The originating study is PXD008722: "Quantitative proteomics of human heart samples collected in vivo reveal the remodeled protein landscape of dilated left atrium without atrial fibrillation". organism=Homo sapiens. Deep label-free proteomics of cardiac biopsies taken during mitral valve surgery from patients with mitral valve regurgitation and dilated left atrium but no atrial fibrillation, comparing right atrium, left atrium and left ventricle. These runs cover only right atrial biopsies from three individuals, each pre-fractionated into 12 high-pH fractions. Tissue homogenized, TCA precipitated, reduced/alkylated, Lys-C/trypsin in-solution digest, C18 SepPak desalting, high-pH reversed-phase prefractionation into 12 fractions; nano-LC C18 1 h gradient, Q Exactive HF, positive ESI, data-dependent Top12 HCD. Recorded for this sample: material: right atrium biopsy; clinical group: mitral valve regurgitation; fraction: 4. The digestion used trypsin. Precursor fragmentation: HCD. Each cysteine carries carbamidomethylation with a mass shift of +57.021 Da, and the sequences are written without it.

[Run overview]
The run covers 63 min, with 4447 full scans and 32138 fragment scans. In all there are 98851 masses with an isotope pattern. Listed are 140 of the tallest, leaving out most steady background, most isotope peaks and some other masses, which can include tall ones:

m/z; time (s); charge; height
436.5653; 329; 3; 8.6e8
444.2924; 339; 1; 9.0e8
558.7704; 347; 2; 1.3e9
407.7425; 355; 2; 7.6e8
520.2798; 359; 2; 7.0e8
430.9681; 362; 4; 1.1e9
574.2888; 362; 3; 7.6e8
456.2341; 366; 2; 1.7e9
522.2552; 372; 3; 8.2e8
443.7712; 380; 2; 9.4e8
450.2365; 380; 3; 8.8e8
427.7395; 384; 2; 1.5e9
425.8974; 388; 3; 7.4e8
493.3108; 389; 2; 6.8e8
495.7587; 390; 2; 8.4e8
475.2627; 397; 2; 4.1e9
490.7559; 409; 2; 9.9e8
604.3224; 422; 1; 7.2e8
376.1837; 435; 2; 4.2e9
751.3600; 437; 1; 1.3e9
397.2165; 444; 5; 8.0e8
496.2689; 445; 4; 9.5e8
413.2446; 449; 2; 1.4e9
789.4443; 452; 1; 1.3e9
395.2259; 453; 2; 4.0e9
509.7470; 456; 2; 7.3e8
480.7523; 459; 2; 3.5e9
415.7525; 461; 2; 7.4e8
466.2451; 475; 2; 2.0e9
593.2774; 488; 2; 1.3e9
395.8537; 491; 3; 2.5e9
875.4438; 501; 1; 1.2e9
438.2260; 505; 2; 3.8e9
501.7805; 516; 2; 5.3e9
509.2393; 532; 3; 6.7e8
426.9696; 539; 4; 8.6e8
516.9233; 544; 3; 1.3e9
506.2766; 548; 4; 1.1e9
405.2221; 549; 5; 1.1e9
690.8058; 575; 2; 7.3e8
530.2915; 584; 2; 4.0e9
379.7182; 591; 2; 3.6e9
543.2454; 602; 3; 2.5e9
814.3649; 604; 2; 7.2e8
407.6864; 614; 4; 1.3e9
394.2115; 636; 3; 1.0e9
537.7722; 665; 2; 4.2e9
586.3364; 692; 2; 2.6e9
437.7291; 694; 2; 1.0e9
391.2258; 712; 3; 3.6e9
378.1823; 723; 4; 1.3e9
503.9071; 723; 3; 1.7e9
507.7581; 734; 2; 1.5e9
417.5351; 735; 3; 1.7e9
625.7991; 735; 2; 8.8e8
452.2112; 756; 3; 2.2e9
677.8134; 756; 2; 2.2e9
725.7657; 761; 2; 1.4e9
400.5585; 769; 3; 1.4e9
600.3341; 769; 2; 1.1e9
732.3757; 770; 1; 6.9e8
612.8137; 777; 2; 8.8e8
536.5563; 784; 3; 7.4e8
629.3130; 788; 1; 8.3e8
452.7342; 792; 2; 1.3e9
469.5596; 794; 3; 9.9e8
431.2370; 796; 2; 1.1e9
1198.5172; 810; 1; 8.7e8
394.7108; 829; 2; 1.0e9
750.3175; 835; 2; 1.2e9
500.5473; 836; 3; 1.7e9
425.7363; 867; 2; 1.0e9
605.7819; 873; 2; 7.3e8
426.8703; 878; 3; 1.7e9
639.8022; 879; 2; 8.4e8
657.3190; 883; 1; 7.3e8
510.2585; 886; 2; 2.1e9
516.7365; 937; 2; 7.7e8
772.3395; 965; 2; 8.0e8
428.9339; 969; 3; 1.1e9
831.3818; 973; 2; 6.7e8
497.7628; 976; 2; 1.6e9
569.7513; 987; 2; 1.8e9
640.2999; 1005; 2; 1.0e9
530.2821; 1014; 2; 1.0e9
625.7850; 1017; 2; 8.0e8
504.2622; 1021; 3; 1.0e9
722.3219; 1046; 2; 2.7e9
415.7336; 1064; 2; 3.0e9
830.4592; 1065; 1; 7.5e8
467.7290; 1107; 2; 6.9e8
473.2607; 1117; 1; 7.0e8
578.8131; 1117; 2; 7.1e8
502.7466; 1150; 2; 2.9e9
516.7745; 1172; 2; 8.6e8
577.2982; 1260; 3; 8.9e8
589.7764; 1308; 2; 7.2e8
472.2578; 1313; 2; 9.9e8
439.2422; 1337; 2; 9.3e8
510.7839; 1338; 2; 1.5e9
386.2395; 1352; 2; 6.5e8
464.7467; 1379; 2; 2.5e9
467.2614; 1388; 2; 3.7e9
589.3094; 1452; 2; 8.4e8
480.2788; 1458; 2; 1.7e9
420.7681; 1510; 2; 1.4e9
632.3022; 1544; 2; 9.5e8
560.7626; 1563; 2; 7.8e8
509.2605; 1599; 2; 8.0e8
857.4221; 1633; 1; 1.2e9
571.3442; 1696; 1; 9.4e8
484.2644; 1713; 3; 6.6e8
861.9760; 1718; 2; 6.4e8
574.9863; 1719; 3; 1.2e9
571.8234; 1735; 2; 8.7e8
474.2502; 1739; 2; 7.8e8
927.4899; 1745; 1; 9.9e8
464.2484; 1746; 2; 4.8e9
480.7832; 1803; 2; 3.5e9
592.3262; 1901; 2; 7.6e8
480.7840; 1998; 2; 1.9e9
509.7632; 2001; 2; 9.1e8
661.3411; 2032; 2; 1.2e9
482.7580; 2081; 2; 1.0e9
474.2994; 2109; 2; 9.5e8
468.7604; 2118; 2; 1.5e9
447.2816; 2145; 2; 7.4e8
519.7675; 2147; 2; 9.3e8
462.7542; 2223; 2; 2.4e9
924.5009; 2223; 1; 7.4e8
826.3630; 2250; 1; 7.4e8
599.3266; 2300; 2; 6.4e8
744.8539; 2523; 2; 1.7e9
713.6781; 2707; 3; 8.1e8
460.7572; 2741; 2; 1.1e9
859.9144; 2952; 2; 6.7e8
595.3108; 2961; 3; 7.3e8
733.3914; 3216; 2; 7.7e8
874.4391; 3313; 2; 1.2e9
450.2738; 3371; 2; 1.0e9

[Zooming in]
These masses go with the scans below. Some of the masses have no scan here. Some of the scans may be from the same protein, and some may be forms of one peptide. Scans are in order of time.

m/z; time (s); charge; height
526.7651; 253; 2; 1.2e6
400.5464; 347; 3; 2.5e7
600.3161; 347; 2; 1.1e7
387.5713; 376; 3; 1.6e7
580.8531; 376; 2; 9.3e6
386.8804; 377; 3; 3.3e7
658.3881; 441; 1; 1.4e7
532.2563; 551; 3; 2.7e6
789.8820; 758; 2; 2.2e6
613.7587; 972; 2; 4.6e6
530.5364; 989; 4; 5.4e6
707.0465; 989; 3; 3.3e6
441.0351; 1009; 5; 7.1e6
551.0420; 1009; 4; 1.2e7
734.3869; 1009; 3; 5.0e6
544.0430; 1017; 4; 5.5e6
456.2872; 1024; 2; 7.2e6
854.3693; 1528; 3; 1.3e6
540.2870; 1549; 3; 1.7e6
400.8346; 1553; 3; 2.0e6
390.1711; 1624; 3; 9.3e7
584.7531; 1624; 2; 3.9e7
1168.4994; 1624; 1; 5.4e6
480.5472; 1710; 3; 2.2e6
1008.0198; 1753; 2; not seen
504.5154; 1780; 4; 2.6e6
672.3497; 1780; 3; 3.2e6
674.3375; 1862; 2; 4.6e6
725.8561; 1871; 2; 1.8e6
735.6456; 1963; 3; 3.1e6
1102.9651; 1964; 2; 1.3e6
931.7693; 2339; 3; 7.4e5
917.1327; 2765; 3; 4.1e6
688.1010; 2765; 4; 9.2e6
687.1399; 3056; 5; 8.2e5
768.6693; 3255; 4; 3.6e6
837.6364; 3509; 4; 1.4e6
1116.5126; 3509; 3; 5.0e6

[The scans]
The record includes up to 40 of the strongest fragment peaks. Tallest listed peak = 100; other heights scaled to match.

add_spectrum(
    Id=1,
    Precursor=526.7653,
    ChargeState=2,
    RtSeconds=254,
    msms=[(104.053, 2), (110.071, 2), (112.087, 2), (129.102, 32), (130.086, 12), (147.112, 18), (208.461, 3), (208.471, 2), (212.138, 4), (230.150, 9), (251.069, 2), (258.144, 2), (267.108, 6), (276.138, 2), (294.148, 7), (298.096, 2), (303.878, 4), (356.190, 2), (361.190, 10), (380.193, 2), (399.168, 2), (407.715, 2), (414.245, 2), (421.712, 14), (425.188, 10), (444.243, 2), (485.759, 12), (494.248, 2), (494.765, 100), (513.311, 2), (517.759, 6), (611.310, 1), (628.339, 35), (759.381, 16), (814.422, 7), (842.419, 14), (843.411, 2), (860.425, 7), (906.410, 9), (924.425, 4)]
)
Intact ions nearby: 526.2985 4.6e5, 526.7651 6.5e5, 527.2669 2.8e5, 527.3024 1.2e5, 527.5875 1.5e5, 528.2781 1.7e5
Peaks accounted for:
147.11 → y1
294.15 → y2
425.19 → y3
414.25 → b3
513.31 → b4
628.34 → b5
759.38 → b6
380.19 → b6²⁺
906.41 → b7
129.10 → y1-H2O
130.09 → y1-NH3
230.15 → y2-CH4SO
276.14 → y2-H2O
361.19 → y3-CH4SO
611.31 → b5-NH3
842.42 → b7-CH4SO
494.77 → prec-CH4SO²⁺
517.76 → prec-H2O²⁺
104.05 → immonium M
112.09 → immonium R-NH3
Top hit: RKEVDMM[+15.9949]K
Conf.: 0.99
Close rivals: nothing close

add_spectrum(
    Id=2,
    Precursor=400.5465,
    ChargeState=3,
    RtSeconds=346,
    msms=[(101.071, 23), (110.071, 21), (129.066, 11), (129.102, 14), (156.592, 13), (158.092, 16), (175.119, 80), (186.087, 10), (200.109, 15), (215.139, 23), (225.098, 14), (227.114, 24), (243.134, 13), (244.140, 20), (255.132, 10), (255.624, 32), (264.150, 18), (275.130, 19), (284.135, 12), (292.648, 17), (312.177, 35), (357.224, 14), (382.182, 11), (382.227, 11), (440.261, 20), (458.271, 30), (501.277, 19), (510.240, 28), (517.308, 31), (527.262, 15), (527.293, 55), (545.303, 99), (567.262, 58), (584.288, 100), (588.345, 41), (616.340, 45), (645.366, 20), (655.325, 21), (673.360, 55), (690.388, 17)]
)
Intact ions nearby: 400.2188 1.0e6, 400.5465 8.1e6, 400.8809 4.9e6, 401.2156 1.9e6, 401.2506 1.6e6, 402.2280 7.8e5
Peaks accounted for:
175.12 → y1
312.18 → y2
156.59 → y2²⁺
200.11 → y3²⁺
527.26 → y4
584.29 → y5
292.65 → y5²⁺
655.33 → y6
244.14 → b2
357.22 → b3
458.27 → b4
545.30 → b5
616.34 → b6
673.36 → b7
158.09 → y1-NH3
382.18 → y3-NH3
510.24 → y4-NH3
255.13 → y4-H2O²⁺
255.62 → y4-NH3²⁺
567.26 → y5-NH3
284.14 → y5-NH3²⁺
227.11 → b2-NH3
440.26 → b4-H2O
527.29 → b5-H2O
264.15 → b5-H2O²⁺
517.31 → a5
588.35 → a6
645.37 → a7
129.07 → int AG
186.09 → int GQ
215.14 → int LT
225.10 → int SH
101.07 → immonium Q
110.07 → immonium H
Top hit: SRLTSAGQSHR
Conf.: 0.99
Close rivals: nothing close

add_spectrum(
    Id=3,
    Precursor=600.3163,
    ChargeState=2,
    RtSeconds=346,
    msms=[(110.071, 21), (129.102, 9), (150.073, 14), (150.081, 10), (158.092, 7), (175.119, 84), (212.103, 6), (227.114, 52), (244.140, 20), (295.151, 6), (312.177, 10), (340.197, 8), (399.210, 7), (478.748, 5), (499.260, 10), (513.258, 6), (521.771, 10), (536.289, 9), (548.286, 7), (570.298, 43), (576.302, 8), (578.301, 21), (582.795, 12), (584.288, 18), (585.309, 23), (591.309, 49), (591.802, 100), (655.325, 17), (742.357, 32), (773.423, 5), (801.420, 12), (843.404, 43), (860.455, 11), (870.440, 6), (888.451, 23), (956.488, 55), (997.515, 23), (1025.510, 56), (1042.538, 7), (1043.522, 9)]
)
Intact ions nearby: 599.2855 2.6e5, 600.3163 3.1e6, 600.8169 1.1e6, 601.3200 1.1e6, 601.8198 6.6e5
The same neutral mass as scan 2, in a different charge state and at about the same time. Shared peaks include that scan's b2, y1, y2, y5 and y6.
Peaks accounted for:
175.12 → y1
312.18 → y2
399.21 → y3
584.29 → y5
655.33 → y6
742.36 → y7
843.40 → y8
956.49 → y9
478.75 → y9²⁺
244.14 → b2
801.42 → b8
888.45 → b9
1025.51 → b10
513.26 → b10²⁺
158.09 → y1-NH3
295.15 → y2-NH3
548.29 → y10-NH3²⁺
227.11 → b2-NH3
340.20 → b3-NH3
870.44 → b9-H2O
773.42 → a8
860.46 → a9
997.52 → a10
591.31 → prec-H2O²⁺
591.80 → prec-NH3²⁺
110.07 → immonium H
Top hit: SRLTSAGQSHR
Conf.: 0.99
Close rivals: nothing close

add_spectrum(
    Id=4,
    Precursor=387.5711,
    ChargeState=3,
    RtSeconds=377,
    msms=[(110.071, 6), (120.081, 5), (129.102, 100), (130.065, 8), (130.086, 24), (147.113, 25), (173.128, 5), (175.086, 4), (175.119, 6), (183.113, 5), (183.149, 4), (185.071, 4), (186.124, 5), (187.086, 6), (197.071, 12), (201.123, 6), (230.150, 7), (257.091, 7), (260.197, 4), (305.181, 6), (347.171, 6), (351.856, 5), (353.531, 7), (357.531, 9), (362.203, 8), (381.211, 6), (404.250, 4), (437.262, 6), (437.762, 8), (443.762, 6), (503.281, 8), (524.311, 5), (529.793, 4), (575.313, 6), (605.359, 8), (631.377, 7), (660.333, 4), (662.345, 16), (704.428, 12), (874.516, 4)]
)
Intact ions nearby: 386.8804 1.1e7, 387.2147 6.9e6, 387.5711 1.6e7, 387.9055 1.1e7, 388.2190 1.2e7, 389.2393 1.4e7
Peaks accounted for:
147.11 → y1
605.36 → y6
704.43 → y7
524.31 → y10²⁺
129.10 → y1-H2O
130.09 → y1-NH3
Top hit: LNTKVTGATKK
Conf.: 0.99
Close rivals: nothing close

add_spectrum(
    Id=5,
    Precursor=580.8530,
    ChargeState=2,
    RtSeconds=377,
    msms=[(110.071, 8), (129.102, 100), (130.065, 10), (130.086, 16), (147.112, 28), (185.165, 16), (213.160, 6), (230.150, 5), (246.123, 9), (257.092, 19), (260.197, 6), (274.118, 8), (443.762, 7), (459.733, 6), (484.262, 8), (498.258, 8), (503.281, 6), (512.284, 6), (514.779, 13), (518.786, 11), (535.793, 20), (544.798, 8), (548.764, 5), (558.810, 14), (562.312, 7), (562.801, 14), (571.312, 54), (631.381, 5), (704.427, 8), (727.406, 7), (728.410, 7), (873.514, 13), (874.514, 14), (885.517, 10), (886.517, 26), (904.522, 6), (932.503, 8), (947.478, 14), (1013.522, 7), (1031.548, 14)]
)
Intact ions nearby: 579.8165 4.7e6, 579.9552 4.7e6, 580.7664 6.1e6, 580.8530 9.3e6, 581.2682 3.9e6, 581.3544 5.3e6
Peaks accounted for:
147.11 → y1
704.43 → y7
886.52 → b9
443.76 → b9²⁺
129.10 → y1-H2O
130.09 → y1-NH3
Top hit: LNTKVTGATKK
Conf.: 0.90
Close rivals: nothing close

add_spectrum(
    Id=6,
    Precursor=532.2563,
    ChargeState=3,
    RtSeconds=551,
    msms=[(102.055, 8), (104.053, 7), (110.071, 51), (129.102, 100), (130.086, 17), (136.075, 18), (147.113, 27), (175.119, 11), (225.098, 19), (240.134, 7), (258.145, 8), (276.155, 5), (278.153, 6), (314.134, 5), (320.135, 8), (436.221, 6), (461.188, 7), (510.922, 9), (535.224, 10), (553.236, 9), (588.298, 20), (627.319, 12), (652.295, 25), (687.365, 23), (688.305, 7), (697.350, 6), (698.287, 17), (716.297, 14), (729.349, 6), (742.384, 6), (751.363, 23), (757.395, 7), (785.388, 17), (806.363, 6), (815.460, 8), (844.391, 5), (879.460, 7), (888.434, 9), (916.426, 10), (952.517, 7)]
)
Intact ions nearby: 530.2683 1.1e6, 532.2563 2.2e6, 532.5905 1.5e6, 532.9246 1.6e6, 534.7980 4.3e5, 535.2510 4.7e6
Peaks accounted for:
147.11 → y1
276.16 → y2
652.30 → y6
751.36 → y7
879.46 → y8
729.35 → y14²⁺
225.10 → b2
553.24 → b6
716.30 → b7
844.39 → b8
129.10 → y1-H2O
130.09 → y1-NH3
258.15 → y2-H2O
588.30 → y6-CH4SO
687.37 → y7-CH4SO
815.46 → y8-CH4SO
697.35 → y14-CH4SO²⁺
535.22 → b6-H2O
698.29 → b7-H2O
688.31 → a7
510.92 → prec-CH4SO³⁺
102.06 → immonium E
104.05 → immonium M
110.07 → immonium H
136.08 → immonium Y
Top hit: HSGPSSYKVGTM[+15.9949]AEK
Conf.: 0.99
Close rivals: nothing close

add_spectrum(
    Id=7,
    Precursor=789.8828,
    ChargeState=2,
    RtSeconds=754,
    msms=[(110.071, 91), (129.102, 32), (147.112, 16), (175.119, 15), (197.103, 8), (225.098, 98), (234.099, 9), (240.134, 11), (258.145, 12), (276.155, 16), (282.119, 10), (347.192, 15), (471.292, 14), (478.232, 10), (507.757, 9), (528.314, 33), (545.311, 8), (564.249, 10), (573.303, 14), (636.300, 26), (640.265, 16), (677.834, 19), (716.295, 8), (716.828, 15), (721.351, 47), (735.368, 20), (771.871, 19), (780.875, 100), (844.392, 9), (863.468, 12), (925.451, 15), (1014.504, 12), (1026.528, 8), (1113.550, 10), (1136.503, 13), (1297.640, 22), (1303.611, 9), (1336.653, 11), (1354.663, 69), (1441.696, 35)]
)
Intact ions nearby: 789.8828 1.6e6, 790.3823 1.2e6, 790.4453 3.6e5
Relative to scan 6, this peptide measures about 16.00 Da lighter. Shared peaks include scan 6's b2, b7, b8, y1 and y2. Moved by the same mass, divided by the ion's charge: scan 6's y6 to 636.30, y7 to 735.37, y8 to 863.47, y14²⁺ to 721.35.
Peaks accounted for:
147.11 → y1
276.16 → y2
347.19 → y3
478.23 → y4
636.30 → y6
735.37 → y7
863.47 → y8
1026.53 → y9
1113.55 → y10
1297.64 → y12
1354.66 → y13
677.83 → y13²⁺
1441.70 → y14
721.35 → y14²⁺
225.10 → b2
282.12 → b3
716.30 → b7
844.39 → b8
1303.61 → b13
716.83 → b14²⁺
129.10 → y1-H2O
258.15 → y2-H2O
1336.65 → y13-H2O
925.45 → b9-H2O
197.10 → a2
780.88 → prec-H2O²⁺
110.07 → immonium H
Top hit: HSGPSSYKVGTMAEK
Conf.: 0.99
Close rivals: nothing close

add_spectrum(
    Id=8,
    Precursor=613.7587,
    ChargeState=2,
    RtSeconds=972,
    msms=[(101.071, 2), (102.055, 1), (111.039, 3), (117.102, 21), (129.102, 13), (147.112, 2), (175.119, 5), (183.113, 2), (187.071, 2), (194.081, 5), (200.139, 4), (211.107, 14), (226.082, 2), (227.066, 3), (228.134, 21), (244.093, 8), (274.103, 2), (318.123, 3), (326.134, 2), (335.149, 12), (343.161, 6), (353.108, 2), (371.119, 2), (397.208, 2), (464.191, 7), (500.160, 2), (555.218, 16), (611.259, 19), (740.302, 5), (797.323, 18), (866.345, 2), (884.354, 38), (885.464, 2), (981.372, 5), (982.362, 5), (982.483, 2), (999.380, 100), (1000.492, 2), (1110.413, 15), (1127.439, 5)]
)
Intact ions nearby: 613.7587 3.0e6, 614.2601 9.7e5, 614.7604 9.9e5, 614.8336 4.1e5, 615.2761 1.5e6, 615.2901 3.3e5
Peaks accounted for:
175.12 → y1
335.15 → y2
464.19 → y3
611.26 → y4
740.30 → y5
797.32 → y6
884.35 → y7
999.38 → y8
1127.44 → y9
228.13 → b2
343.16 → b3
318.12 → y2-NH3
866.35 → y7-H2O
981.37 → y8-H2O
982.36 → y8-NH3
1110.41 → y9-NH3
555.22 → y9-H2O²⁺
211.11 → b2-NH3
326.13 → b3-NH3
200.14 → a2
187.07 → int GE
244.09 → int QD
274.10 → int SGE
101.07 → immonium Q
102.06 → immonium E
Top hit: VQDSGEFECR
Conf.: 0.99
Close rivals: nothing close

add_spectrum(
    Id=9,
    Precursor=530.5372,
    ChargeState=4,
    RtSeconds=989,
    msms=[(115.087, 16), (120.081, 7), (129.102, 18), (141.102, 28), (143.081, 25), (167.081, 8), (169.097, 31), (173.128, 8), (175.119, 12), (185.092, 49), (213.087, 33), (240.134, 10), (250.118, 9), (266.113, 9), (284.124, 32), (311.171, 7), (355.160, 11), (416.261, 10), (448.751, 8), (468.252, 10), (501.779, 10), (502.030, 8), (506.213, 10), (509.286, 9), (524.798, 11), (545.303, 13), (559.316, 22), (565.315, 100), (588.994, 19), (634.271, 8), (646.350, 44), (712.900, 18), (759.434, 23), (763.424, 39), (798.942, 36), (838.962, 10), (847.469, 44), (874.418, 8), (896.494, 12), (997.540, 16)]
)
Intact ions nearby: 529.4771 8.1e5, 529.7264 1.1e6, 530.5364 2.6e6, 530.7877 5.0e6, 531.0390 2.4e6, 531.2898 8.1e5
Peaks accounted for:
175.12 → y1
416.26 → y3
545.30 → y4
646.35 → y5
759.43 → y6
896.49 → y7
448.75 → y7²⁺
997.54 → y8
712.90 → y12²⁺
763.42 → y13²⁺
509.29 → y13³⁺
798.94 → y14²⁺
847.47 → y15²⁺
565.32 → y15³⁺
588.99 → y16³⁺
501.78 → y19⁴⁺
213.09 → b2
284.12 → b3
355.16 → b4
838.96 → y15-NH3²⁺
266.11 → b3-H2O
185.09 → a2
115.09 → int AA-CO
141.10 → int PA-CO
143.08 → int AA
169.10 → int PA
240.13 → int PAA
311.17 → int PAAA
502.03 → y19⁴⁺ iso1
Top hit: DPAAAPATGNKKTHLTELQR
Conf.: 0.99
Close rivals: nothing close

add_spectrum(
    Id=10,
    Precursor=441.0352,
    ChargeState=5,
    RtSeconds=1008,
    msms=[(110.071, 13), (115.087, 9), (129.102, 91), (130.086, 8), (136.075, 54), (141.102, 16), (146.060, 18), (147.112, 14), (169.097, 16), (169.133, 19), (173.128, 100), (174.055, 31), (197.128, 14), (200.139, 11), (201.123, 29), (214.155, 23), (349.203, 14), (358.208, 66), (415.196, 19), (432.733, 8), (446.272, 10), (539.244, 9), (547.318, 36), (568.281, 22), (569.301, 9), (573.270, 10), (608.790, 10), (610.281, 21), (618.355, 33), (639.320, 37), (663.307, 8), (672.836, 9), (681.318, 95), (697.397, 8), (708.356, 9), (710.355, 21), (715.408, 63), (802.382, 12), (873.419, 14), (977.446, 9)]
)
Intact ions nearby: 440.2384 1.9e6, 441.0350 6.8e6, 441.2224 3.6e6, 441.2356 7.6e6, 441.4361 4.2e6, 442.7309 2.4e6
Peaks accounted for:
147.11 → y1
446.27 → y4
547.32 → y5
618.36 → y6
715.41 → y7
358.21 → y7²⁺
200.14 → b2
672.84 → b12²⁺
708.36 → b13²⁺
129.10 → y1-H2O
130.09 → y1-NH3
697.40 → y7-H2O
349.20 → y7-H2O²⁺
415.20 → int PVW[+31.9898]
569.30 → int PATGNK
136.08 → immonium Y
Top hit: AKPVW[+31.9898]YAGRDPAAAPATGNKK
Conf.: 0.30
Close rivals: nothing close

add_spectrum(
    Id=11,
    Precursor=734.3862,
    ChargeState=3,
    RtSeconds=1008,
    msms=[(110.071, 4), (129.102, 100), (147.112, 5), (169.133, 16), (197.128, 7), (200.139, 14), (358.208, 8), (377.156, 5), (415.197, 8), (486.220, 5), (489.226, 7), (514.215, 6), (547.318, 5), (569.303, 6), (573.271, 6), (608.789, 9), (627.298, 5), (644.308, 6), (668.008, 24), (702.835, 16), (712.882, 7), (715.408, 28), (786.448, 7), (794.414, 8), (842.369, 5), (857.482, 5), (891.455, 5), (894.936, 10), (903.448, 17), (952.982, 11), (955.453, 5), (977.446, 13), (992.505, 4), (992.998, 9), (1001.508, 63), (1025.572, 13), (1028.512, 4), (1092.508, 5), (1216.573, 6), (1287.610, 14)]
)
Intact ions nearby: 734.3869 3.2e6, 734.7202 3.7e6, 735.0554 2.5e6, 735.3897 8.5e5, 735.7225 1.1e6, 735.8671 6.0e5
Peaks accounted for:
147.11 → y1
547.32 → y5
715.41 → y7
358.21 → y7²⁺
786.45 → y8
857.48 → y9
1025.57 → y11
712.88 → y15²⁺
794.41 → y16²⁺
903.45 → y17²⁺
952.98 → y18²⁺
1001.51 → y19²⁺
668.01 → y19³⁺
200.14 → b2
129.10 → y1-H2O
894.94 → y17-NH3²⁺
992.51 → y19-H2O²⁺
993.00 → y19-NH3²⁺
955.45 → b19-NH3²⁺
169.13 → int PV-CO
197.13 → int PV
415.20 → int PVW[+31.9898]
569.30 → int PATGNK
Top hit: AKPVW[+31.9898]YAGRDPAAAPATGNKK
Conf.: 0.90
Close rivals: nothing close

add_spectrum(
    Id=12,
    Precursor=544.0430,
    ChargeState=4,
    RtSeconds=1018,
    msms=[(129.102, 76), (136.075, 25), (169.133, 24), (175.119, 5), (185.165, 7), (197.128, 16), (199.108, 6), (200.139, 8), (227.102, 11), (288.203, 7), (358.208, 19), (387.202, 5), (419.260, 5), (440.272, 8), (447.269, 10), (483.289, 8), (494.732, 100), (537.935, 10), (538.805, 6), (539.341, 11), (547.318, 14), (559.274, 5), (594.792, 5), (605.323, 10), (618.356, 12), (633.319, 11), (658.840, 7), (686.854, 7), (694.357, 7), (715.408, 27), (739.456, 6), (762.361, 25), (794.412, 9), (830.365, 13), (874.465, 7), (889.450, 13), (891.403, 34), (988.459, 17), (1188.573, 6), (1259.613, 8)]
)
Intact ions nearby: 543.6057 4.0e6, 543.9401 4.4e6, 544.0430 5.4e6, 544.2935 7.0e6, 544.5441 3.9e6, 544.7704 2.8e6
Peaks accounted for:
547.32 → y5
618.36 → y6
715.41 → y7
358.21 → y7²⁺
794.41 → y16²⁺
889.45 → y17²⁺
200.14 → b2
658.84 → b12²⁺
694.36 → b13²⁺
129.10 → y1-H2O
387.20 → int PVW[+3.9949]
136.08 → immonium Y
Top hit: AKPVW[+3.9949]YAGRDPAAAPATGNKK
Conf.: 0.40
Close rivals: nothing close

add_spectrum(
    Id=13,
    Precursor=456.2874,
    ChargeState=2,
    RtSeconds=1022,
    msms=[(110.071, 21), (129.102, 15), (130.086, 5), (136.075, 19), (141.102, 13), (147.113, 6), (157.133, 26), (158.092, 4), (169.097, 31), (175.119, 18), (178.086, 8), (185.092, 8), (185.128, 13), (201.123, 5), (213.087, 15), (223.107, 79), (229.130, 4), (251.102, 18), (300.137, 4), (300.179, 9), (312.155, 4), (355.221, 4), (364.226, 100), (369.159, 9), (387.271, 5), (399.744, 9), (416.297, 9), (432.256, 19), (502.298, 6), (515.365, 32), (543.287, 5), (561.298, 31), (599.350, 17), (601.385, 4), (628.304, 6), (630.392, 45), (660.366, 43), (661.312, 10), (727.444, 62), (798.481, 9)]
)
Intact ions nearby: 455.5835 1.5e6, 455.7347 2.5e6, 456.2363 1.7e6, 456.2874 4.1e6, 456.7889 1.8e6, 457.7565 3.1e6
Peaks accounted for:
147.11 → y1
416.30 → y3
515.37 → y4
630.39 → y5
727.44 → y6
364.23 → y6²⁺
798.48 → y7
399.74 → y7²⁺
185.13 → b2
129.10 → y1-H2O
130.09 → y1-NH3
355.22 → y6-H2O²⁺
157.13 → a2
141.10 → int AP-CO
169.10 → int AP
185.09 → int PD-CO
213.09 → int PD
312.16 → int PDV
Top hit: IAPDVLRK
Conf.: 0.99
Close rivals: nothing close

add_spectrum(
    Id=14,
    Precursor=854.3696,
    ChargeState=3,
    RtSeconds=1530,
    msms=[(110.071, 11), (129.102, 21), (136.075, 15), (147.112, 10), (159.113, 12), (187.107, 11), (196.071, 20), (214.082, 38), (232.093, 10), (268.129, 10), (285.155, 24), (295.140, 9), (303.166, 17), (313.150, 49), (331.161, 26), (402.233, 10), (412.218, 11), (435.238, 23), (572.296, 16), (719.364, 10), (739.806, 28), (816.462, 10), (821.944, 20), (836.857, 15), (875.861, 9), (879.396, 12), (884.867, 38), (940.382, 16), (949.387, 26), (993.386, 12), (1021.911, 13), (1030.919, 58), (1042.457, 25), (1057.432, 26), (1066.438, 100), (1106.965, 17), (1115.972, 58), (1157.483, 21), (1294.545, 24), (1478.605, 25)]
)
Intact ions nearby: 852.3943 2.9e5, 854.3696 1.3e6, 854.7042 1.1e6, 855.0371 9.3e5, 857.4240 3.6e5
Peaks accounted for:
147.11 → y1
435.24 → y3
572.30 → y4
719.36 → y5
879.40 → y6
1042.46 → y7
1157.48 → y8
1294.55 → y9
884.87 → y13²⁺
949.39 → y14²⁺
1030.92 → y15²⁺
1066.44 → y16²⁺
1115.97 → y17²⁺
232.09 → b3
331.16 → b4
129.10 → y1-H2O
1478.61 → y10-H2O
739.81 → y10-H2O²⁺
875.86 → y13-H2O²⁺
940.38 → y14-H2O²⁺
1021.91 → y15-H2O²⁺
1057.43 → y16-H2O²⁺
1106.97 → y17-H2O²⁺
214.08 → b3-H2O
313.15 → b4-H2O
412.22 → b5-H2O
303.17 → a4
159.11 → int SV-CO
187.11 → int SV
110.07 → immonium H
136.08 → immonium Y
Top hit: GSSVVAYEGQSW[+15.9949]HDYCFHCKK
Conf.: 0.70
Close rivals: nothing close

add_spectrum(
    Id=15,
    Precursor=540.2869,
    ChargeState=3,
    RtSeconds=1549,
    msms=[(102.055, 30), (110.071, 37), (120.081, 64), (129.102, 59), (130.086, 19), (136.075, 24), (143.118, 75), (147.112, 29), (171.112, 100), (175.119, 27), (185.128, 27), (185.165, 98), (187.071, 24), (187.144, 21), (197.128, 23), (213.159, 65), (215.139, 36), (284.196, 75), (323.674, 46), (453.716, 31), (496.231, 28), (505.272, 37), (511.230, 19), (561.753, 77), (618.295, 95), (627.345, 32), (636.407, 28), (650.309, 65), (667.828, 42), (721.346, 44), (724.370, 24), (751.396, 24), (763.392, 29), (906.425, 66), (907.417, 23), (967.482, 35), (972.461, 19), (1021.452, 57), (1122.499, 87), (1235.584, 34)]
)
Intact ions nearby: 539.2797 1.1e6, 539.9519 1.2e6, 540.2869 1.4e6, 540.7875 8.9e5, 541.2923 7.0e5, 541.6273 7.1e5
Peaks accounted for:
147.11 → y1
505.27 → y4
721.35 → y6
906.43 → y8
453.72 → y8²⁺
1021.45 → y9
511.23 → y9²⁺
1122.50 → y10
561.75 → y10²⁺
1235.58 → y11
618.30 → y11²⁺
667.83 → y12²⁺
724.37 → y13²⁺
171.11 → b2
284.20 → b3
129.10 → y1-H2O
130.09 → y1-NH3
143.12 → a2
185.13 → int AL
185.17 → int LV-CO
187.14 → int IT-CO
197.13 → int IT-H2O
213.16 → int LV
215.14 → int IT
Top hit: VALVITDGQTDSRDK via the M+1 peak
Conf.: 0.99
Close rivals: nothing close

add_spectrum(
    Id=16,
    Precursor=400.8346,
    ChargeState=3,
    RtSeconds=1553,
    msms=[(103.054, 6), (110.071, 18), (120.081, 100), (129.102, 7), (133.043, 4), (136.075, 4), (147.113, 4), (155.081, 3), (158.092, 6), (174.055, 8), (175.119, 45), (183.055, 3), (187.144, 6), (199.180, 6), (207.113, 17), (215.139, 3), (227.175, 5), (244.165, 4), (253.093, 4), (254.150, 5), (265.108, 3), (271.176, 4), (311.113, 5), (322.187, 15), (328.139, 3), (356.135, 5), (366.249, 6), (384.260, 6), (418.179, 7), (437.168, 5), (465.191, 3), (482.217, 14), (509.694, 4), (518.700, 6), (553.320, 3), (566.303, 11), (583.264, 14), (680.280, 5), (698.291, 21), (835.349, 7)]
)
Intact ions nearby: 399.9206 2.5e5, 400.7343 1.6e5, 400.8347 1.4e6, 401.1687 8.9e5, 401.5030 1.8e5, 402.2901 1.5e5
Peaks accounted for:
175.12 → y1
322.19 → y2
482.22 → y3
583.26 → y4
698.29 → y5
835.35 → y6
418.18 → y6²⁺
158.09 → y1-NH3
465.19 → y3-NH3
680.28 → y5-H2O
518.70 → y7-NH3²⁺
253.09 → int HD
328.14 → int W[+31.9898]H-CO
356.14 → int W[+31.9898]H
110.07 → immonium H
120.08 → immonium F
133.04 → immonium C(cam)
Top hit: FW[+31.9898]HDTCFR
Conf.: 0.90
Close rivals: nothing close

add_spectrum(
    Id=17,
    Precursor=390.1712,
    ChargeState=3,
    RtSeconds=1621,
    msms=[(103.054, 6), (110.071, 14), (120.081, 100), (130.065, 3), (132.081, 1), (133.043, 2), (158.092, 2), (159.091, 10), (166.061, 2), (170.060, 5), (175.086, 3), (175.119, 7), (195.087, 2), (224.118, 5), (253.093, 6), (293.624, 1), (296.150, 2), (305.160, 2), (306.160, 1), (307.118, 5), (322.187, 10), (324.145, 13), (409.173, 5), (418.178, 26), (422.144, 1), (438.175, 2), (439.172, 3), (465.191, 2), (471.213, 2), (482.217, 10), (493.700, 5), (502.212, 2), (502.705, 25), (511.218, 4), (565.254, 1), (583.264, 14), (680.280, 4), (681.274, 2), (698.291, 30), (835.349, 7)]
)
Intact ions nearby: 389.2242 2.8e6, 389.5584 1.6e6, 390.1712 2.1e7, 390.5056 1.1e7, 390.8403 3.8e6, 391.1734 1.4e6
Compared with scan 16, the neutral mass is about 31.99 Da lighter. Shared peaks include that scan's y1, y2, y3, y4, y5, y6 and y6²⁺.
Peaks accounted for:
175.12 → y1
322.19 → y2
482.22 → y3
583.26 → y4
698.29 → y5
835.35 → y6
418.18 → y6²⁺
511.22 → y7²⁺
471.21 → b3
293.62 → b4²⁺
158.09 → y1-NH3
305.16 → y2-NH3
465.19 → y3-NH3
565.25 → y4-H2O
680.28 → y5-H2O
409.17 → y6-H2O²⁺
502.21 → y7-H2O²⁺
502.71 → y7-NH3²⁺
306.16 → a2
253.09 → int HD
296.15 → int WH-CO
324.15 → int WH
439.17 → int WHD
110.07 → immonium H
120.08 → immonium F
133.04 → immonium C(cam)
159.09 → immonium W
Top hit: FWHDTCFR
Conf.: 0.99
Close rivals: nothing close

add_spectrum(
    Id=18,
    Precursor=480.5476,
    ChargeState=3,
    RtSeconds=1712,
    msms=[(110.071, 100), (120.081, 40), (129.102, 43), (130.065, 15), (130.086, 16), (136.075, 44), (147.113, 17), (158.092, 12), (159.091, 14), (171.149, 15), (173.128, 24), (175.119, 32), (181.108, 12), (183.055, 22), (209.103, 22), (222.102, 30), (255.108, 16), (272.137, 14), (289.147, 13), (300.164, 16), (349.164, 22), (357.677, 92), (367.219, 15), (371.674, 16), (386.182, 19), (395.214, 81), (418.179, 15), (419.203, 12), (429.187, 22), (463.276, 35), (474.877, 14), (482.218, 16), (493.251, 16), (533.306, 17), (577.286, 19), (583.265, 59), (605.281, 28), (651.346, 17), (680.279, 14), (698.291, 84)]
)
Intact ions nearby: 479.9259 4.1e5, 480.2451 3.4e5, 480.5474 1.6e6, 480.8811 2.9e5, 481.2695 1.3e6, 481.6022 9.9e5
Compared with scan 17, the neutral mass is about 271.13 Da heavier. Recurring here: that scan's y1, y3, y4, y5 and y6²⁺. Moved by the same mass, divided by the ion's charge: that scan's b4²⁺ to 429.19 (b6²⁺ here).
Peaks accounted for:
175.12 → y1
482.22 → y3
583.27 → y4
698.29 → y5
418.18 → y6²⁺
272.14 → b2
419.20 → b3
605.28 → b4
371.67 → b5²⁺
429.19 → b6²⁺
158.09 → y1-NH3
680.28 → y5-H2O
255.11 → b2-NH3
577.29 → a4
110.07 → immonium H
120.08 → immonium F
159.09 → immonium W
Top hit: N[+0.9840]RFWHDTCFR
Conf.: 0.99
Close rivals: nothing close

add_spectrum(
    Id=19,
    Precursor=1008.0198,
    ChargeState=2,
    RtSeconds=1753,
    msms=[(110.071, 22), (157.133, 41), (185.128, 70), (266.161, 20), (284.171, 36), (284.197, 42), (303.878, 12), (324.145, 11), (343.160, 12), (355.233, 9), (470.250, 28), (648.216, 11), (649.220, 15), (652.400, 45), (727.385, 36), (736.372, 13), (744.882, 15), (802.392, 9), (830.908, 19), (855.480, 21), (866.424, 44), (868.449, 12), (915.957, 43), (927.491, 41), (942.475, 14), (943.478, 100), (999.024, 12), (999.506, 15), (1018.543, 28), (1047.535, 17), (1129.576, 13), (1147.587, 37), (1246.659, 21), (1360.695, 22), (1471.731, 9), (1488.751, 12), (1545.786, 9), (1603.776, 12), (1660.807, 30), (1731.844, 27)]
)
Peaks accounted for:
284.17 → y2
470.25 → y3
727.39 → y6
855.48 → y7
1018.54 → y8
1147.59 → y9
1246.66 → y10
1360.70 → y11
1488.75 → y12
744.88 → y12²⁺
1603.78 → y13
802.39 → y13²⁺
1660.81 → y14
830.91 → y14²⁺
915.96 → y16²⁺
185.13 → b2
284.20 → b3
355.23 → b4
868.45 → b9
1545.79 → b15
1731.84 → b16
266.16 → y2-H2O
1129.58 → y9-H2O
1471.73 → y12-NH3
736.37 → y12-NH3²⁺
157.13 → a2
999.02 → prec-H2O²⁺
999.51 → prec-NH3²⁺
324.15 → int WH
343.16 → int NVE
110.07 → immonium H
Top hit: AIVAGDQNVEYKGTVWHK
Conf.: 0.99
Close rivals: nothing close

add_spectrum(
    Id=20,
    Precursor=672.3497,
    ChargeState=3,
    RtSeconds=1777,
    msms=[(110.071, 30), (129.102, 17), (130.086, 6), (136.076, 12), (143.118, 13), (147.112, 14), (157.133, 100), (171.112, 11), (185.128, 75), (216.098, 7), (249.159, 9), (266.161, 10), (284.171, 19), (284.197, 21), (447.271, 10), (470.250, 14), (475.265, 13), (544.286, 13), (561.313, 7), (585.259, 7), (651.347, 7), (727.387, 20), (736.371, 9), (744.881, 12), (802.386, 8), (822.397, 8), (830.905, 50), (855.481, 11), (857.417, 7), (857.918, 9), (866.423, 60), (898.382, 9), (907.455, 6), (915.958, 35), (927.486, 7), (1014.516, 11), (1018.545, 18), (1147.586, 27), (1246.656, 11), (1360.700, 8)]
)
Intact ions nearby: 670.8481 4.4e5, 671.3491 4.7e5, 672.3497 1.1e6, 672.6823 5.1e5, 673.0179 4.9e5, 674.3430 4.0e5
Same neutral mass as scan 19, at another charge and at about the same time. Recurring here: that scan's y7, y8, y9, y10, y11, y12²⁺, y14²⁺ and y16²⁺.
Peaks accounted for:
147.11 → y1
284.17 → y2
470.25 → y3
727.39 → y6
855.48 → y7
1018.55 → y8
1147.59 → y9
1246.66 → y10
1360.70 → y11
744.88 → y12²⁺
830.91 → y14²⁺
915.96 → y16²⁺
185.13 → b2
284.20 → b3
129.10 → y1-H2O
130.09 → y1-NH3
266.16 → y2-H2O
736.37 → y12-NH3²⁺
822.40 → y14-NH3²⁺
857.92 → b16-NH3²⁺
157.13 → a2
143.12 → int VA-CO
171.11 → int VA
110.07 → immonium H
136.08 → immonium Y
Top hit: AIVAGDQNVEYKGTVWHK
Conf.: 0.99
Close rivals: nothing close

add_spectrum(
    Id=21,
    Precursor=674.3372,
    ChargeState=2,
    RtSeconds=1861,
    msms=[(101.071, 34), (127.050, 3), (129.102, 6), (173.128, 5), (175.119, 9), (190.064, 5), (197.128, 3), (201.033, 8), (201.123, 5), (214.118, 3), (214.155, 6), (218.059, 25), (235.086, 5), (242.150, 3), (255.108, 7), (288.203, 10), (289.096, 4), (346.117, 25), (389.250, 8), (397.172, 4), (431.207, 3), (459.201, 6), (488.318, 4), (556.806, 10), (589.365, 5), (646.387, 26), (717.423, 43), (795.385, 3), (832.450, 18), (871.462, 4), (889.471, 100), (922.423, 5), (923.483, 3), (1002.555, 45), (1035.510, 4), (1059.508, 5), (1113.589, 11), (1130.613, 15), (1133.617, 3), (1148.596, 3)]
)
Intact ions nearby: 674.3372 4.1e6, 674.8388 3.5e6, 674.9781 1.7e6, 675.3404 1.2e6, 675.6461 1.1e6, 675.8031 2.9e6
Peaks accounted for:
175.12 → y1
288.20 → y2
389.25 → y3
488.32 → y4
589.37 → y5
646.39 → y6
717.42 → y7
832.45 → y8
889.47 → y9
1002.56 → y10
1130.61 → y11
218.06 → b2
346.12 → b3
459.20 → b4
871.46 → y9-H2O
1113.59 → y11-NH3
556.81 → y11-H2O²⁺
190.06 → a2
431.21 → a4
173.13 → int TV-CO
201.12 → int TV
214.16 → int QL-CO
242.15 → int QL
289.10 → int CQ
101.07 → immonium Q
Top hit: GCQLGDAGTVTLR
Conf.: 0.99
Close rivals: nothing close

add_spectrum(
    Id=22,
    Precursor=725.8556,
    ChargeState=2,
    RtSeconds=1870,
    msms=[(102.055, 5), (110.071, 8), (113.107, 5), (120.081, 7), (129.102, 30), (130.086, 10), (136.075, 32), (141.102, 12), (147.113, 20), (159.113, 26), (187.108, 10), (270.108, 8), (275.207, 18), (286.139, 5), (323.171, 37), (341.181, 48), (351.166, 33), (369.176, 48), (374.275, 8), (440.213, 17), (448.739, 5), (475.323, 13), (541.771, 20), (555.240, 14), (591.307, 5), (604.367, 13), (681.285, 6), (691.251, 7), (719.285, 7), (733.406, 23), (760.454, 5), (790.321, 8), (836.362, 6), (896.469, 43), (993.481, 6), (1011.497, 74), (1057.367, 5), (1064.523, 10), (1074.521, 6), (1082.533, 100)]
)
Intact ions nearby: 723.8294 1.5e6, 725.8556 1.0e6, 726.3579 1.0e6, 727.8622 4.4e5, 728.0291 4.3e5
Peaks accounted for:
147.11 → y1
275.21 → y2
374.28 → y3
475.32 → y4
604.37 → y5
733.41 → y6
896.47 → y7
448.74 → y7²⁺
1011.50 → y8
1082.53 → y9
541.77 → y9²⁺
591.31 → y10²⁺
270.11 → b3
369.18 → b4
440.21 → b5
555.24 → b6
129.10 → y1-H2O
130.09 → y1-NH3
993.48 → y8-H2O
1064.52 → y9-H2O
351.17 → b4-H2O
341.18 → a4
159.11 → int SV-CO
187.11 → int SV
286.14 → int VAD
102.06 → immonium E
136.08 → immonium Y
Top hit: [-17.0265]-QASVADYEETVKK
Conf.: 0.99
Close rivals: nothing close

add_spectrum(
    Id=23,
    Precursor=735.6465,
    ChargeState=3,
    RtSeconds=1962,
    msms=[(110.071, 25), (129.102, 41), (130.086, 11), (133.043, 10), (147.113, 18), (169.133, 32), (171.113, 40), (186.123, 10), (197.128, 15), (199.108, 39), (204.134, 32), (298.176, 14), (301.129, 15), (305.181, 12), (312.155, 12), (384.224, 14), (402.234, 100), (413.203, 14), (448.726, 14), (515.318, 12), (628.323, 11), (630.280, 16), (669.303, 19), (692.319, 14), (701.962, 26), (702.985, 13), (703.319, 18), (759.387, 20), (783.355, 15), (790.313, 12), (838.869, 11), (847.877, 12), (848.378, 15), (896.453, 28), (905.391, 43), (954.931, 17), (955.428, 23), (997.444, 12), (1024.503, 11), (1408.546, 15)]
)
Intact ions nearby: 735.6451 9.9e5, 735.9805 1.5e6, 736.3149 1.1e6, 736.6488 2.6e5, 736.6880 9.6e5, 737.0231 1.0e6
Peaks accounted for:
147.11 → y1
204.13 → y2
305.18 → y3
402.23 → y4
515.32 → y5
759.39 → y7
896.45 → y8
448.73 → y8²⁺
1024.50 → y9
701.96 → y18³⁺
199.11 → b2
298.18 → b3
413.20 → b4
129.10 → y1-H2O
130.09 → y1-NH3
186.12 → y2-H2O
384.22 → y4-H2O
783.36 → y14-H3PO4²⁺
847.88 → y15-H3PO4²⁺
905.39 → y16-H3PO4²⁺
954.93 → y17-H3PO4²⁺
171.11 → a2
702.99 → prec-H3PO4³⁺
169.13 → int PV-CO
197.13 → int PV
312.16 → int PVD
110.07 → immonium H
703.32 → prec-H3PO4³⁺ iso1
848.38 → y15-H3PO4²⁺ iso1
955.43 → y17-H3PO4²⁺ iso1
Top hit: TPVDES[+79.9663]DDEIQHDEIPTGK
Conf.: 0.95
Close rivals: nothing close

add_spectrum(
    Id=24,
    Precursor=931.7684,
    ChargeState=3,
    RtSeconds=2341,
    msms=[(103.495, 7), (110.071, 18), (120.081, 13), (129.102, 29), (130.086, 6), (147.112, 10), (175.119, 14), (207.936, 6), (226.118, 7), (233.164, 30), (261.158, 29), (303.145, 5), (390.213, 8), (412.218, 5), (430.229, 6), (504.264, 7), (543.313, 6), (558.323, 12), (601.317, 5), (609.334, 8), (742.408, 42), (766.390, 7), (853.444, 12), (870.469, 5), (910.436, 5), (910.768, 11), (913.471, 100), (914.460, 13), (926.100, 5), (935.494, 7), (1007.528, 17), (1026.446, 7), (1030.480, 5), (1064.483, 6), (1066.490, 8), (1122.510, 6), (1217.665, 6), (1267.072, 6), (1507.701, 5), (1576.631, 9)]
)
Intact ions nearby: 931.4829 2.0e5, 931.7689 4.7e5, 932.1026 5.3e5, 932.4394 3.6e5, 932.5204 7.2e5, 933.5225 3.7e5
Peaks accounted for:
147.11 → y1
558.32 → y5
742.41 → y7
870.47 → y8
1007.53 → y9
504.26 → y9²⁺
1217.67 → y11
609.33 → y11²⁺
766.39 → y14²⁺
1030.48 → y18²⁺
261.16 → b2
1576.63 → b13
1026.45 → b17²⁺
1267.07 → b22²⁺
129.10 → y1-H2O
130.09 → y1-NH3
853.44 → y8-NH3
1122.51 → y19-H2O²⁺
233.16 → a2
910.44 → prec-CH4SO³⁺
926.10 → prec-NH3³⁺
226.12 → int QP
412.22 → int PSLN
110.07 → immonium H
120.08 → immonium F
910.77 → prec-CH4SO³⁺ iso1
Top hit: FIVDGW[+15.9949]HEM[+15.9949]DAENPLHQPSPSLNK
Conf.: 0.35
Close rivals: nothing close

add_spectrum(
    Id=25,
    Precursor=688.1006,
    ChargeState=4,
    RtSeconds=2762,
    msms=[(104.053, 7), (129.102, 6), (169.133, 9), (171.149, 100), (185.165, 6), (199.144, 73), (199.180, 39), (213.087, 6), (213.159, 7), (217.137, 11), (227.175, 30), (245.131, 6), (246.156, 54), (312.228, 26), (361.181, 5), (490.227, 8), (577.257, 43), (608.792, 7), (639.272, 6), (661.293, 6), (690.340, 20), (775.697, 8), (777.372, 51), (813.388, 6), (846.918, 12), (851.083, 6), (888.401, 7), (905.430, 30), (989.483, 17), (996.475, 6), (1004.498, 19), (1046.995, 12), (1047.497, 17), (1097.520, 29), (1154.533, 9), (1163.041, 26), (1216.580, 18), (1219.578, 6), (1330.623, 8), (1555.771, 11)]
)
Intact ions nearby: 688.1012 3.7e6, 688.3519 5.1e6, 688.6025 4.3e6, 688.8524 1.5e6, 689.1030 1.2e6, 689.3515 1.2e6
Peaks accounted for:
246.16 → y2
361.18 → y3
490.23 → y4
577.26 → y5
690.34 → y6
777.37 → y7
905.43 → y8
1004.50 → y9
1216.58 → y11
608.79 → y11²⁺
1330.62 → y12
1555.77 → y14
846.92 → y15²⁺
989.48 → y18²⁺
1047.00 → y19²⁺
1097.52 → y20²⁺
1163.04 → y21²⁺
775.70 → y21³⁺
1219.58 → y22²⁺
813.39 → y22³⁺
851.08 → y23³⁺
199.14 → b2
312.23 → b3
888.40 → y8-NH3
1154.53 → y21-NH3²⁺
171.15 → a2
185.17 → int VL-CO
199.18 → int LL-CO
213.09 → int PD
213.16 → int VL
217.14 → int LM-CO
227.18 → int LL
245.13 → int LM
104.05 → immonium M
1047.50 → y19²⁺ iso1
Top hit: VVLLMTDGIDHPKNPDVQSISEDAR
Conf.: 0.99
Close rivals: nothing close

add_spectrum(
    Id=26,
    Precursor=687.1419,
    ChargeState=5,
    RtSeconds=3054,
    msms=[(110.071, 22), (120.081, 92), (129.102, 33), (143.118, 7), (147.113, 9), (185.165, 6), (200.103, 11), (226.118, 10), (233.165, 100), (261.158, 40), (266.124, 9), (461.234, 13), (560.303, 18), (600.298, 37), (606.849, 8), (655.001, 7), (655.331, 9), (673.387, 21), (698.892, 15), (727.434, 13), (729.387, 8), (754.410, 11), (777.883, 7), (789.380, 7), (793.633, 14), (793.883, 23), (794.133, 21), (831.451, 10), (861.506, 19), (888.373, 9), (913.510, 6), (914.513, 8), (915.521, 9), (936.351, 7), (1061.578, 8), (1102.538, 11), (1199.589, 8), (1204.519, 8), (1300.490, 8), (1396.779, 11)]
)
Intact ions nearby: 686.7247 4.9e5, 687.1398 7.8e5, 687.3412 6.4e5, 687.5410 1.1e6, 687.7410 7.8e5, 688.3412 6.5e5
Peaks accounted for:
147.11 → y1
461.23 → y4
560.30 → y5
673.39 → y6
915.52 → y8
606.85 → y11²⁺
1396.78 → y13
698.89 → y13²⁺
831.45 → y15²⁺
729.39 → y20³⁺
261.16 → b2
129.10 → y1-H2O
754.41 → y14-NH3²⁺
233.17 → a2
226.12 → int QP
266.12 → int HQ
110.07 → immonium H
120.08 → immonium F
Top hit: FIVDGWHEM[+15.9949]DAENPLHQPSPSLNKLVAENK
Conf.: 0.90
Close rivals: nothing close

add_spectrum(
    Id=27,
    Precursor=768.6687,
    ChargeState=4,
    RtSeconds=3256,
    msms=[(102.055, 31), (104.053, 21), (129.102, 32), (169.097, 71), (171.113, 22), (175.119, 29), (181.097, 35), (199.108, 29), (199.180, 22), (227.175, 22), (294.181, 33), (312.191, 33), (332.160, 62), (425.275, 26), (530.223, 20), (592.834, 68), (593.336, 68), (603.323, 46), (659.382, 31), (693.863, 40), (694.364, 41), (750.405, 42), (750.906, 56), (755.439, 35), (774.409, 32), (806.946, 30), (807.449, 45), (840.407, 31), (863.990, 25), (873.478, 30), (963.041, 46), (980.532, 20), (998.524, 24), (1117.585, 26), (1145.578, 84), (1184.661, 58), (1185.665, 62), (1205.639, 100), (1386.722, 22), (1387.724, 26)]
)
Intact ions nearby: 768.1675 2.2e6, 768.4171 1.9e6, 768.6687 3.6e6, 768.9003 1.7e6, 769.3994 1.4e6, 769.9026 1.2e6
Peaks accounted for:
175.12 → y1
659.38 → y5
774.41 → y6
873.48 → y7
1184.66 → y10
592.83 → y10²⁺
1386.72 → y12
693.86 → y12²⁺
750.41 → y13²⁺
806.95 → y14²⁺
755.44 → b7
1145.58 → b11
1205.64 → b23²⁺
998.52 → b10-H2O
1117.59 → a11
171.11 → int PT-CO
181.10 → int PT-H2O
199.11 → int PT
199.18 → int LI-CO
227.18 → int LI
294.18 → int PTL-H2O
312.19 → int PTL
425.28 → int PTLL
102.06 → immonium E
593.34 → y10²⁺ iso1
694.36 → y12²⁺ iso1
750.91 → y13²⁺ iso1
807.45 → y14²⁺ iso1
1185.67 → y10 iso1
1387.72 → y12 iso1
Top hit: LRLISGDSSSEPTLLLSDPTLVDKIQDR via the M+3 peak
Conf.: 0.90
Close rivals: nothing close

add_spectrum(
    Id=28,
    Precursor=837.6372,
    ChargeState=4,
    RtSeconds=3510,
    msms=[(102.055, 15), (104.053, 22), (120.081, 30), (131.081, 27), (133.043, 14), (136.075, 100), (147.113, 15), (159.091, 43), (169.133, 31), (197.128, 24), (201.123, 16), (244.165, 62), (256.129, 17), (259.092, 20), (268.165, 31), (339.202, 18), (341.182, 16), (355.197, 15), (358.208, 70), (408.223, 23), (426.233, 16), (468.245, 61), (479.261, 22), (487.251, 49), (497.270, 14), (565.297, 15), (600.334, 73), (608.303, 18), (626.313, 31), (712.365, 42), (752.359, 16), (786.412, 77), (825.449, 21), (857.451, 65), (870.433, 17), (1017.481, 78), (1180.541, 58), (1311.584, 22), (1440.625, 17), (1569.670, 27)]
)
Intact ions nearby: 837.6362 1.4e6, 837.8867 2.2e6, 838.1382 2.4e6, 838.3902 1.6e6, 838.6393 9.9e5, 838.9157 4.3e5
Peaks accounted for:
147.11 → y1
244.17 → y2
358.21 → y3
487.25 → y4
600.33 → y5
786.41 → y6
857.45 → y7
1017.48 → y8
1180.54 → y9
1311.58 → y10
1440.63 → y11
1569.67 → y12
256.13 → b3
355.20 → b4
426.23 → b5
497.27 → b6
626.31 → b7
870.43 → b9
341.18 → y3-NH3
408.22 → b5-H2O
479.26 → b6-H2O
608.30 → b7-H2O
131.08 → a2
169.13 → int PV-CO
197.13 → int PV
201.12 → int LS
259.09 → int EE
268.17 → int APV
339.20 → int APVA
468.25 → int PVAAE
565.30 → int PVAAEP
102.06 → immonium E
104.05 → immonium M
120.08 → immonium F
133.04 → immonium C(cam)
136.08 → immonium Y
159.09 → immonium W
Top hit: SAPVAAEPFLSGTSSNYVEEMYCAWLENPK
Conf.: 0.99
Close rivals: nothing close

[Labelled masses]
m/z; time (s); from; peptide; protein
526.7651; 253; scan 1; RKEVDMM[+15.9949]K; DDAH1
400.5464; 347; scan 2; SRLTSAGQSHR; MYPN
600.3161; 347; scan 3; SRLTSAGQSHR; MYPN
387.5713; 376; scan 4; LNTKVTGATKK; DLD
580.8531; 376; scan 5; LNTKVTGATKK; DLD
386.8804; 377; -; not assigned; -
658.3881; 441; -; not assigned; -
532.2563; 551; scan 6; HSGPSSYKVGTM[+15.9949]AEK; FHL1
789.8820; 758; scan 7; HSGPSSYKVGTMAEK; FHL1
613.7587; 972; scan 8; VQDSGEFECR; OBSL1
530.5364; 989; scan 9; DPAAAPATGNKKTHLTELQR; OGDH
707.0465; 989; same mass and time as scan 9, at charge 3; DPAAAPATGNKKTHLTELQR; OGDH
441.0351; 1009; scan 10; AKPVW[+31.9898]YAGRDPAAAPATGNKK (only a guess); OGDH, if the peptide is right
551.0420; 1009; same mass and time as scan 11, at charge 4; AKPVW[+31.9898]YAGRDPAAAPATGNKK; OGDH
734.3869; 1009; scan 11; AKPVW[+31.9898]YAGRDPAAAPATGNKK; OGDH
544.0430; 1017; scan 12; AKPVW[+3.9949]YAGRDPAAAPATGNKK (only a guess); OGDH, if the peptide is right
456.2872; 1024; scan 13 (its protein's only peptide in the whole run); IAPDVLRK; AP3B1 (or a close relative) (rests on one peptide)
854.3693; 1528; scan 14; GSSVVAYEGQSW[+15.9949]HDYCFHCKK (uncertain); FHL1 (or a close relative), if the peptide is right
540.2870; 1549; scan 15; VALVITDGQTDSRDK via the M+1 peak; COL28A1
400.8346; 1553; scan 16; FW[+31.9898]HDTCFR; FHL1 (or a close relative)
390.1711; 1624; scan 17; FWHDTCFR; FHL1 (or a close relative)
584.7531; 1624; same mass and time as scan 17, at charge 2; FWHDTCFR; FHL1 (or a close relative)
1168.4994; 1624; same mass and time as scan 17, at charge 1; FWHDTCFR; FHL1 (or a close relative)
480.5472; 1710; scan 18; N[+0.9840]RFWHDTCFR; FHL1 (or a close relative)
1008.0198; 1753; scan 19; AIVAGDQNVEYKGTVWHK; FHL1 (or a close relative)
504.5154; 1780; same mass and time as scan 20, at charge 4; AIVAGDQNVEYKGTVWHK; FHL1 (or a close relative)
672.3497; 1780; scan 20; AIVAGDQNVEYKGTVWHK; FHL1 (or a close relative)
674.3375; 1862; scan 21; GCQLGDAGTVTLR; OBSL1
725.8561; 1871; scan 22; [-17.0265]-QASVADYEETVKK; ALDH7A1
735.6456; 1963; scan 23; TPVDES[+79.9663]DDEIQHDEIPTGK; MYPN
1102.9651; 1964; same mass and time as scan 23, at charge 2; TPVDES[+79.9663]DDEIQHDEIPTGK; MYPN
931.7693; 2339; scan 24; FIVDGW[+15.9949]HEM[+15.9949]DAENPLHQPSPSLNK (only a guess); HADH, if the peptide is right
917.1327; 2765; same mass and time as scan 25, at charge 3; VVLLMTDGIDHPKNPDVQSISEDAR; COL28A1
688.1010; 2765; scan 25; VVLLMTDGIDHPKNPDVQSISEDAR; COL28A1
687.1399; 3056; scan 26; FIVDGWHEM[+15.9949]DAENPLHQPSPSLNKLVAENK; HADH
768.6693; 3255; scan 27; LRLISGDSSSEPTLLLSDPTLVDKIQDR via the M+3 peak; COL28A1
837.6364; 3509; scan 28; SAPVAAEPFLSGTSSNYVEEMYCAWLENPK; OGDH
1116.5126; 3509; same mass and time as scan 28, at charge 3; SAPVAAEPFLSGTSSNYVEEMYCAWLENPK; OGDH

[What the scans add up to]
- Scans 2, 3 and 23: 2 peptides of Myopalladin (MYPN, Q86TC9). These scans cover residues 923-941 and 1043-1053 of its 1320 residues.
- Scans 6, 7, 16, 17, 18, 19 and 20: 4 peptides of Isoform 5 of Four and a half LIM domains protein 1 (FHL1, Q13642-5). These scans cover residues 6-20, 74-83 and 123-140 of its 296 residues. 3 of the peptides could also come from a close relative. Scan 14 may belong here too.
- Scans 8 and 21: 2 peptides of Obscurin-like protein 1 (OBSL1, O75147). These scans cover residues 780-789 and 1420-1432 of its 1896 residues.
- Scans 9, 11 and 28: 3 peptides of 2-oxoglutarate dehydrogenase complex component E1 (OGDH, Q02218). These scans cover residues 41-70 and 980-1008 of its 1023 residues. Scans 10 and 12 may belong here too.
- Scans 15, 25 and 27: 3 peptides of Collagen alpha-1(XXVIII) chain (COL28A1, Q2UY09). These scans cover residues 155-179, 199-226 and 898-912 of its 1125 residues.